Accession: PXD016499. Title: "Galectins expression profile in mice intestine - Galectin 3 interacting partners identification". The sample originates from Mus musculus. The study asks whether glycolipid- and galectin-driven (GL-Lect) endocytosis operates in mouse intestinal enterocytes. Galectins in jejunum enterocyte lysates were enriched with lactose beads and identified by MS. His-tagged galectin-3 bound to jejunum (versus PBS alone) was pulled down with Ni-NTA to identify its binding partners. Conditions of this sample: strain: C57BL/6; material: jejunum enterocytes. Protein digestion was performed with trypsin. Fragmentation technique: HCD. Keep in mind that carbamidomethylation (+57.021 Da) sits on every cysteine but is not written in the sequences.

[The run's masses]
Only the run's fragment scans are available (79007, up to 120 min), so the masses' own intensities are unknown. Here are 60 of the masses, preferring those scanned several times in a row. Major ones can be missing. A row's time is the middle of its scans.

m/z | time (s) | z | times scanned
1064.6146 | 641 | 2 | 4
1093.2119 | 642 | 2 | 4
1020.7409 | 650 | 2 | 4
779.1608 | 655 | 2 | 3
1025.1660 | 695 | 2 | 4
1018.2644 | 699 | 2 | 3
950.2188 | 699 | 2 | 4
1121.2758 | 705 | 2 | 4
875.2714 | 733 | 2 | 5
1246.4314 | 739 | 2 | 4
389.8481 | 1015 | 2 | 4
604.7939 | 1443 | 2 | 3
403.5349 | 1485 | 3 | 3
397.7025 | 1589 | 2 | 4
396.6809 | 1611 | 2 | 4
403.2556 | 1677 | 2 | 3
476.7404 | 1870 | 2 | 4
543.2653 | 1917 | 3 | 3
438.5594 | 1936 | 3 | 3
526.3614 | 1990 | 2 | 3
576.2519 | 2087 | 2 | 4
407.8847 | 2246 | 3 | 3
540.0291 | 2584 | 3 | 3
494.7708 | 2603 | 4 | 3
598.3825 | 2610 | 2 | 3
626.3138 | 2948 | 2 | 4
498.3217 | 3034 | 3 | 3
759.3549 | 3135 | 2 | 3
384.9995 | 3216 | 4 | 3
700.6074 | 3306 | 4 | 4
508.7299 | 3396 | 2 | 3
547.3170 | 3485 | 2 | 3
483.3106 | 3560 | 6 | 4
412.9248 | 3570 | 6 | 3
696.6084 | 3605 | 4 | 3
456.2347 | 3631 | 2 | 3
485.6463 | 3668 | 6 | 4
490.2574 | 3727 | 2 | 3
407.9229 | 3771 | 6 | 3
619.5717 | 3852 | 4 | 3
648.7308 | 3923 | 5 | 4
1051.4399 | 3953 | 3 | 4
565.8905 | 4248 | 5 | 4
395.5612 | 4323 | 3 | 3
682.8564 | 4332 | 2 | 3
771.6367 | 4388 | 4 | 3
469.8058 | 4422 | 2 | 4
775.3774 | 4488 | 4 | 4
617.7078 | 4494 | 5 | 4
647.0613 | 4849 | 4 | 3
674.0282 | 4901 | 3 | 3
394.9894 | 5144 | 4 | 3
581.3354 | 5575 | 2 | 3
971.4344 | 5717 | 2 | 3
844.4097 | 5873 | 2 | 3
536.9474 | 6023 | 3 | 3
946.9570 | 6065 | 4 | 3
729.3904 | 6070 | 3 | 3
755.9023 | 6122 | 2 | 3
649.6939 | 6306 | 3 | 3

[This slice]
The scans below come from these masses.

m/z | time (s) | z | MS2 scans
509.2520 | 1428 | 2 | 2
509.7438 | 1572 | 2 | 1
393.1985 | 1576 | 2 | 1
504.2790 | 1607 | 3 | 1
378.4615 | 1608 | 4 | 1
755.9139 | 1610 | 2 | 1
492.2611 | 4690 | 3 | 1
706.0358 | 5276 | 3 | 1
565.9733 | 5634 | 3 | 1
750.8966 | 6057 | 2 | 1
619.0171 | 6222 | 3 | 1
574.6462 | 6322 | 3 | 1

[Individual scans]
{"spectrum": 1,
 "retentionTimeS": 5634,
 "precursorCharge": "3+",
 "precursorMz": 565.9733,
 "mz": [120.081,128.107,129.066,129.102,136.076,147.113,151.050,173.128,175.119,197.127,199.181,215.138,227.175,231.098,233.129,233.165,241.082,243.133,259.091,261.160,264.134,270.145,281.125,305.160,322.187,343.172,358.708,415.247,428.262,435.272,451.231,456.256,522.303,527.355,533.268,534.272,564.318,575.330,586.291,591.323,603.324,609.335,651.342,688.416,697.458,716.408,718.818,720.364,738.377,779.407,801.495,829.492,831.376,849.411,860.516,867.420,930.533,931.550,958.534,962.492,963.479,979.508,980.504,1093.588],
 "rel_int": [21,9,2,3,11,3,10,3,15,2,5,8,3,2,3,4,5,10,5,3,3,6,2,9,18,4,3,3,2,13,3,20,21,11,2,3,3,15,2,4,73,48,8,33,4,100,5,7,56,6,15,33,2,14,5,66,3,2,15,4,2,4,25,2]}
Top candidate: RGELFLLEESSIFR 99%
Marked peaks: 120.081 imm. F, 175.119 y1, 199.181 internal LL-CO, 215.138 internal EL-CO, 227.175 internal LL, 231.098 internal EE-CO, 233.165 internal LF-CO, 241.082 internal EE-H2O, 243.133 internal EL, 259.091 internal EE, 261.160 internal LF, 305.160 y2-NH3, 322.187 y2, 343.172 b3, 358.708 b6(2+), 415.247 b7(2+), 428.262 a4, 435.272 y3, 456.256 b4, 522.303 y4, 575.330 a5, 591.323 y5-H2O, 603.324 b5, 609.335 y5, 688.416 a6, 716.408 b6, 720.364 y6-H2O, 738.377 y6, 801.495 a7, 829.492 b7, 849.411 y7-H2O, 867.420 y7, 958.534 b8, 962.492 y8-H2O, 963.479 y8-NH3, 980.504 y8, 1093.588 y9

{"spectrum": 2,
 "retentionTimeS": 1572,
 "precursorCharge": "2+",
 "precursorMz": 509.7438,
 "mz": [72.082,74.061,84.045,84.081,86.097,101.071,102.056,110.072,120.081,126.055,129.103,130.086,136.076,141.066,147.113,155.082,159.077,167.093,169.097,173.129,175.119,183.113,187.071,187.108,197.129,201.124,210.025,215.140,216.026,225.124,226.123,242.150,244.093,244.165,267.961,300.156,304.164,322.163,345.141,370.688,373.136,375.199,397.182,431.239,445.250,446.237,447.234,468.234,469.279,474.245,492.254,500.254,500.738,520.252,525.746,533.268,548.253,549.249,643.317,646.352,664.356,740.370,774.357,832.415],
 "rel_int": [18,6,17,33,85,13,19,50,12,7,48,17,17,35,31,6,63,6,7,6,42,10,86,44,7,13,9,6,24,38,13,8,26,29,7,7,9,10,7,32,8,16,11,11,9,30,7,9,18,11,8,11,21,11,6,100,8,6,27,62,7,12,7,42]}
Top candidate: GEGQ[Deamidated]LSAAER 99%
Marked peaks: 84.045 imm. E-H2O, 86.097 imm. L/I, 102.056 imm. E, 159.077 a2, 173.129 internal LS-CO, 175.119 y1, 183.113 internal LS-H2O, 187.071 b2, 201.124 internal LS, 244.093 b3, 300.156 internal GQ[Deamidated]L, 304.164 y2, 345.141 a4, 373.136 b4, 375.199 y3, 446.237 y4, 500.738 p-H2O(2+), 533.268 y5, 646.352 y6, 832.415 y8

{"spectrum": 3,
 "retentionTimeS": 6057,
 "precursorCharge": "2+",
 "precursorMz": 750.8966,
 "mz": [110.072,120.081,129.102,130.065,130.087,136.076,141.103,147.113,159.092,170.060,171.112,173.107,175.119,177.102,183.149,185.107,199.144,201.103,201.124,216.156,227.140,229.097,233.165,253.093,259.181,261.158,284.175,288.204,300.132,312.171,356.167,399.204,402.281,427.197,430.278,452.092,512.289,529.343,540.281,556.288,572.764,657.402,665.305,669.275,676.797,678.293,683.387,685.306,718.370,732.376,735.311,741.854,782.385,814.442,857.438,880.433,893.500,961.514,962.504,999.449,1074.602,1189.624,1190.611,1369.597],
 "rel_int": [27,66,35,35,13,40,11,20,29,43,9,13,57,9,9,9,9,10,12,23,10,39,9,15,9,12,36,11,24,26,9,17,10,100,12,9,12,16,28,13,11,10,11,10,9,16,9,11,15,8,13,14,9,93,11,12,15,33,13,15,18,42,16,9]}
Top candidate: [Delta:H(2)C(2)]-VWDLFPEADKVR 75%
Marked peaks: 120.081 imm. F, 159.092 imm. W, 175.119 y1, 233.165 internal LF-CO, 261.158 internal LF, 284.175 a2, 312.171 b2, 399.204 a3, 402.281 y3, 427.197 b3, 512.289 a4, 540.281 b4, 814.442 y7, 961.514 y8, 1074.602 y9, 1189.624 y10

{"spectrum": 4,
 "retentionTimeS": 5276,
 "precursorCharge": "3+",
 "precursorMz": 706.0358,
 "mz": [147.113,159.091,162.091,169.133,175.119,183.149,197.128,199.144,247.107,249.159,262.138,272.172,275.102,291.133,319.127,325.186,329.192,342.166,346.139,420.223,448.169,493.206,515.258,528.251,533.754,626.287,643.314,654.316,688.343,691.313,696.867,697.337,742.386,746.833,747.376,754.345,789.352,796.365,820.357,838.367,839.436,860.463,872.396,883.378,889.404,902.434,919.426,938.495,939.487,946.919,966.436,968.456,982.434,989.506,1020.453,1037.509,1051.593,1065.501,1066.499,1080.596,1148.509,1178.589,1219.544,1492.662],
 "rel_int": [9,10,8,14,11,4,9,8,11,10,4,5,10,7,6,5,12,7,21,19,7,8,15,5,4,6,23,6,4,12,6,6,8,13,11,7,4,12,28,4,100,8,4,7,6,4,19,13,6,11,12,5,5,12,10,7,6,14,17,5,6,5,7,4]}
Top candidate: YLGGSSCIAGVLVPVQGEPGR 99%
Marked peaks: 169.133 internal VP-CO, 175.119 y1, 197.128 internal VP, 249.159 a2, 325.186 internal PVQ, 329.192 y3, 420.223 y8(2+), 515.258 y5, 626.287 y6-NH3, 643.314 y6, 742.386 y7, 820.357 b8-H2O, 838.367 b8, 839.436 y8, 938.495 y9, 966.436 b10, 1037.509 a11, 1051.593 y10, 1065.501 b11, 1066.499 b11+i, 1178.589 b12

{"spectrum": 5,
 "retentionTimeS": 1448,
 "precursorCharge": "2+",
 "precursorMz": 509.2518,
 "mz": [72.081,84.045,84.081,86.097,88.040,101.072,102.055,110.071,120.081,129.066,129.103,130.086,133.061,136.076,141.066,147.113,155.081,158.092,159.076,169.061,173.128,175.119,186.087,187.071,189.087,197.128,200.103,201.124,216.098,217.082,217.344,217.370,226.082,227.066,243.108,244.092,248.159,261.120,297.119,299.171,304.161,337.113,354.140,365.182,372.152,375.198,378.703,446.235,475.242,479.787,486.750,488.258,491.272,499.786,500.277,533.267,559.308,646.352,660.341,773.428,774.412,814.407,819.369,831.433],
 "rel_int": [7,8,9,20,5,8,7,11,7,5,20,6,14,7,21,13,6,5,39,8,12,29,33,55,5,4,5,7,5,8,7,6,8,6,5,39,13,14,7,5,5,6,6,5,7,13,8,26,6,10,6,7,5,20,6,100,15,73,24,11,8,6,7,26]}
Compared with scan 2, this peptide measures about 0.98 Da lighter. The peaks in common include scan 2's b2, b3, y1, y2, y3, y4, y5 and y6. Shifted by that mass: that scan's b4 to 372.152, y8 to 831.433.
Top candidate: GEGQLSAAER 99%
Marked peaks: 84.045 imm. E-H2O, 86.097 imm. L/I, 101.072 imm. Q, 102.055 imm. E, 158.092 y1-NH3, 159.076 a2, 169.061 b2-H2O, 173.128 internal LS-CO, 175.119 y1, 186.087 internal GQ, 187.071 b2, 201.124 internal LS, 216.098 a3, 226.082 b3-H2O, 244.092 b3, 299.171 internal GQL, 304.161 y2, 354.140 b4-H2O, 372.152 b4, 375.198 y3, 378.703 y7-H2O(2+), 446.235 y4, 533.267 y5, 646.352 y6, 774.412 y7, 814.407 y8-NH3, 831.433 y8

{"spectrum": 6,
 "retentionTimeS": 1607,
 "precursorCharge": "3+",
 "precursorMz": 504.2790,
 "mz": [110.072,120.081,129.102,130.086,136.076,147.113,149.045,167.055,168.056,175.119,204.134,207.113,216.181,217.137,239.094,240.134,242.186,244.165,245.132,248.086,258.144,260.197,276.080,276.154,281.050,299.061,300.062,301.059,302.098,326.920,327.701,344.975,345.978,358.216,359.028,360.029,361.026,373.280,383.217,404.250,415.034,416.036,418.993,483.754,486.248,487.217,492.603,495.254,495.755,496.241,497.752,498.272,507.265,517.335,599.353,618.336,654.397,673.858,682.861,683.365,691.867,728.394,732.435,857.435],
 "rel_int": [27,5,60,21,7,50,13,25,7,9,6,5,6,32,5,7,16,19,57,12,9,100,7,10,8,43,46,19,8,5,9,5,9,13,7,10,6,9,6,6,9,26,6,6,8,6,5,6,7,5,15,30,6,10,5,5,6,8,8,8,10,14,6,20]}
Top candidate: IRLDTEEHLKEK 99%
Marked peaks: 110.072 imm. H, 129.102 y1-H2O, 130.086 y1-NH3, 147.113 y1, 258.144 y2-H2O, 276.154 y2, 327.701 y5(2+), 383.217 y6-H2O(2+), 404.250 y3, 497.752 b8(2+), 498.272 p-H2O(3+), 507.265 y8(2+), 517.335 y4, 599.353 b5, 618.336 b10(2+), 654.397 y5, 673.858 b11-H2O(2+), 682.861 b11(2+), 683.365 b11(2+)+i, 728.394 b6, 857.435 b7

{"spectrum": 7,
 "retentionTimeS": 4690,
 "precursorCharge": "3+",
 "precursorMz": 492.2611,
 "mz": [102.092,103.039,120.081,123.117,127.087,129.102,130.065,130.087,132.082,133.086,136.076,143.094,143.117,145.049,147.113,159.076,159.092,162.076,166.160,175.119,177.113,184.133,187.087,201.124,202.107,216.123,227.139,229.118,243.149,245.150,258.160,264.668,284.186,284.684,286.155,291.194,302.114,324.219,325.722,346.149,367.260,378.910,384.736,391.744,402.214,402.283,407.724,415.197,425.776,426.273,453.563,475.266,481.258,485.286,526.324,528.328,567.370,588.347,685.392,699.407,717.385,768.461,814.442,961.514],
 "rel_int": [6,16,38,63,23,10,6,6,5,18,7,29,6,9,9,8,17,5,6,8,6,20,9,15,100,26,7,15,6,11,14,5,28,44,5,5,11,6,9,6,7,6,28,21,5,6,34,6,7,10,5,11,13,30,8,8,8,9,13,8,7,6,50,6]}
Top candidate: VWDLFPEADKVR 99%
Marked peaks: 120.081 imm. F, 159.092 imm. W, 175.119 y1, 258.160 a2, 286.155 b2, 402.283 y3, 407.724 y7(2+), 415.197 internal WDL, 481.258 y8(2+), 588.347 y5, 717.385 y6, 814.442 y7, 961.514 y8

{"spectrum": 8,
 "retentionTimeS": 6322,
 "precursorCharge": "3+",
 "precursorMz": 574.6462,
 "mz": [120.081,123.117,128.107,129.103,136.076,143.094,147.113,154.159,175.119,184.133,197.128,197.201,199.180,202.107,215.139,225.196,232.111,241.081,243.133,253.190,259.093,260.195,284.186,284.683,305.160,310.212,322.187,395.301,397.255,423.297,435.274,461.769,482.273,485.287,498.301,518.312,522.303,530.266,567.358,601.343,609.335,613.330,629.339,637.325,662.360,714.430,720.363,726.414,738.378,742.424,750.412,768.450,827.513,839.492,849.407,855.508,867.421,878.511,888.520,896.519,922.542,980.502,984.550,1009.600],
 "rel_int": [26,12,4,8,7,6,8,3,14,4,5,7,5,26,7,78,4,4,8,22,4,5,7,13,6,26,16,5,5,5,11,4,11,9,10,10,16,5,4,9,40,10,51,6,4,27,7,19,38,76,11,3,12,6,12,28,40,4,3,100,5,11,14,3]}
Top candidate: [Delta:H(2)C(2)]-RGELFLLEESSIFR 50%
Marked peaks: 120.081 imm. F, 175.119 y1, 215.139 internal EL-CO, 241.081 internal EE-H2O, 243.133 internal EL, 259.093 internal EE, 305.160 y2-NH3, 322.187 y2, 435.274 y3, 482.273 b4, 522.303 y4, 601.343 a5, 609.335 y5, 629.339 b5, 714.430 a6, 720.363 y6-H2O, 738.378 y6, 742.424 b6, 827.513 a7, 849.407 y7-H2O, 855.508 b7, 867.421 y7, 980.502 y8, 984.550 b8

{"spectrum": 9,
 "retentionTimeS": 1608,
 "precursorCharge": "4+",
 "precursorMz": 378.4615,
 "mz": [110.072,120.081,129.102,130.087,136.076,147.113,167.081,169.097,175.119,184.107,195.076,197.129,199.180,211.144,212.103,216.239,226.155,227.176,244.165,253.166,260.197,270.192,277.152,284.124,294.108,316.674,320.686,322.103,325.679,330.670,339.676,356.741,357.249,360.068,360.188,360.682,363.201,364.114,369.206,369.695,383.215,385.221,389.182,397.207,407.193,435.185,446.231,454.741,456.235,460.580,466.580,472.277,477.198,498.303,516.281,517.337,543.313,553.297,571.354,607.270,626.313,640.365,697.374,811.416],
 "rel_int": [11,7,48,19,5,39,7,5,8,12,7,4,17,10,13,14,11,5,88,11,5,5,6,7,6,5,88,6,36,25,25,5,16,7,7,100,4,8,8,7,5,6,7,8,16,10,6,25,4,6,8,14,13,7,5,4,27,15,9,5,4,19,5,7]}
Top candidate: IRLDTEEHLKEK 90%
Marked peaks: 110.072 imm. H, 129.102 y1-H2O, 130.087 y1-NH3, 147.113 y1, 253.166 b2-NH3, 270.192 b2, 383.215 y6-H2O(2+), 466.580 y11(3+), 498.303 b4, 517.337 y4
Apparently also in the isolation window: NPADLPK, charge 2, m/z 377.71; its peaks: 212.103 b2, 244.165 y2, 357.249 y3, 472.277 y4, 543.313 y5, 640.365 y6

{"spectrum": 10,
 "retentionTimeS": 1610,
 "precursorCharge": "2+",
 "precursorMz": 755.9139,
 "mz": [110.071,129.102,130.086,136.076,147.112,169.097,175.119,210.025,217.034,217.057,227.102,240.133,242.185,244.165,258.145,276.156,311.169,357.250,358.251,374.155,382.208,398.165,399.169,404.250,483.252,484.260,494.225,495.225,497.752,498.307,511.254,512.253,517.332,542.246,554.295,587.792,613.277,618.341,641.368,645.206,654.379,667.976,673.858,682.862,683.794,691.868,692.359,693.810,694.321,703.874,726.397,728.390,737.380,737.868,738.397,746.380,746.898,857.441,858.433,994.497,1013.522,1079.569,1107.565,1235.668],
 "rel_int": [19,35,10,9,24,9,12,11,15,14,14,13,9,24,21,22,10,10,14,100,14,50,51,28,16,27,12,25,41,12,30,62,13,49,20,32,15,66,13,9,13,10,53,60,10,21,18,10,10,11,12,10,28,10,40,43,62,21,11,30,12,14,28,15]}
Same neutral mass as scan 6, at another charge and at about the same time. Recurring here: that scan's b7, b8(2+), b10(2+), b11(2+), y1, y2, y3 and y4.
Top candidate: IRLDTEEHLKEK 99%
Marked peaks: 110.071 imm. H, 129.102 y1-H2O, 130.086 y1-NH3, 147.112 y1, 258.145 y2-H2O, 276.156 y2, 404.250 y3, 497.752 b8(2+), 498.307 b4, 517.332 y4, 554.295 b9(2+), 618.341 b10(2+), 673.858 b11-H2O(2+), 682.862 b11(2+), 728.390 b6, 746.898 p-H2O(2+), 857.441 b7, 994.497 b8, 1013.522 y8, 1107.565 b9, 1235.668 b10

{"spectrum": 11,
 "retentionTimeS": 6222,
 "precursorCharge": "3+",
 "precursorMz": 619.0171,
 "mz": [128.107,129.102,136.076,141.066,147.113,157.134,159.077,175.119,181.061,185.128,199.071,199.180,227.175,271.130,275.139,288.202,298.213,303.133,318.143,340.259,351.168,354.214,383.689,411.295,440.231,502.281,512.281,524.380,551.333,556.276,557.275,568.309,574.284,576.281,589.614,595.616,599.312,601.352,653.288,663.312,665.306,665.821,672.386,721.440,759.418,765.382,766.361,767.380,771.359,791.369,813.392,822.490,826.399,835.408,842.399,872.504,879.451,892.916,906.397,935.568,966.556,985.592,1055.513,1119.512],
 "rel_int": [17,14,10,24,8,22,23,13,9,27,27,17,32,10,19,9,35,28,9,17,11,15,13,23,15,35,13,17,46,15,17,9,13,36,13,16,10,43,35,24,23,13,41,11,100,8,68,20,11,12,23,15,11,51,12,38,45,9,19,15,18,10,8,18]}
Top candidate: ALLLLLVGGVDQSPQGM[Oxidation]K 99%
Marked peaks: 129.102 y1-H2O, 147.113 y1, 157.134 a2, 185.128 b2, 298.213 b3, 351.168 y3, 411.295 b4, 512.281 y5-CH4SO, 524.380 b5, 576.281 y5, 599.312 y6-CH4SO, 663.312 y6, 791.369 y7, 842.399 y8-CH4SO, 906.397 y8, 1055.513 y11-CH4SO, 1119.512 y11

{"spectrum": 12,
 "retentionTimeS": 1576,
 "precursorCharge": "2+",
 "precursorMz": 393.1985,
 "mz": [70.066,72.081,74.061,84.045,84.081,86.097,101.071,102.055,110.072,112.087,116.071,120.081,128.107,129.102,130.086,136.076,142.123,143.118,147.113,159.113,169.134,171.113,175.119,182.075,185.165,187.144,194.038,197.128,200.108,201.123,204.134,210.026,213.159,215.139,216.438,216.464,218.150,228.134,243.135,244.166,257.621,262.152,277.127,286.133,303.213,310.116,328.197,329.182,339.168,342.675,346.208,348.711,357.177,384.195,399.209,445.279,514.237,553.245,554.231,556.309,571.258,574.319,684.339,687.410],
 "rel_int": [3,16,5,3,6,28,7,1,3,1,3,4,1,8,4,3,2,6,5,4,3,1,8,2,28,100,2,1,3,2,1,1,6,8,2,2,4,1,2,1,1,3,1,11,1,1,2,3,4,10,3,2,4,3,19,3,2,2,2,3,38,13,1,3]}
Top candidate: TIGDHSR 99%
Marked peaks: 74.061 a1, 86.097 imm. L/I, 110.072 imm. H, 112.087 imm. R-NH3, 143.118 internal IG-CO, 171.113 internal IG, 175.119 y1, 187.144 a2, 197.128 b2-H2O, 215.139 b2, 244.166 a3, 257.621 y4(2+), 262.152 y2, 277.127 y5-H2O(2+), 286.133 y5(2+), 310.116 internal GDH, 342.675 y6(2+), 384.195 p-H2O(2+), 399.209 y3, 514.237 y4, 553.245 y5-H2O, 554.231 y5-NH3, 571.258 y5, 684.339 y6

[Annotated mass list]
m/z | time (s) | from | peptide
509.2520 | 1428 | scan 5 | GEGQLSAAER
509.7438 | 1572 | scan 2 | GEGQ[Deamidated]LSAAER
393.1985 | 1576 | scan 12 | TIGDHSR
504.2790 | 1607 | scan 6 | IRLDTEEHLKEK
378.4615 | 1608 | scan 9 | IRLDTEEHLKEK
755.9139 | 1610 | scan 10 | IRLDTEEHLKEK
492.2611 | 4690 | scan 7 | VWDLFPEADKVR
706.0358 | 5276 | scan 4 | YLGGSSCIAGVLVPVQGEPGR
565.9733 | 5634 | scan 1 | RGELFLLEESSIFR
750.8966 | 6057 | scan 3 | [Delta:H(2)C(2)]-VWDLFPEADKVR (uncertain)
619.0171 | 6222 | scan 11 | ALLLLLVGGVDQSPQGM[Oxidation]K
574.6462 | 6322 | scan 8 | [Delta:H(2)C(2)]-RGELFLLEESSIFR (only a guess)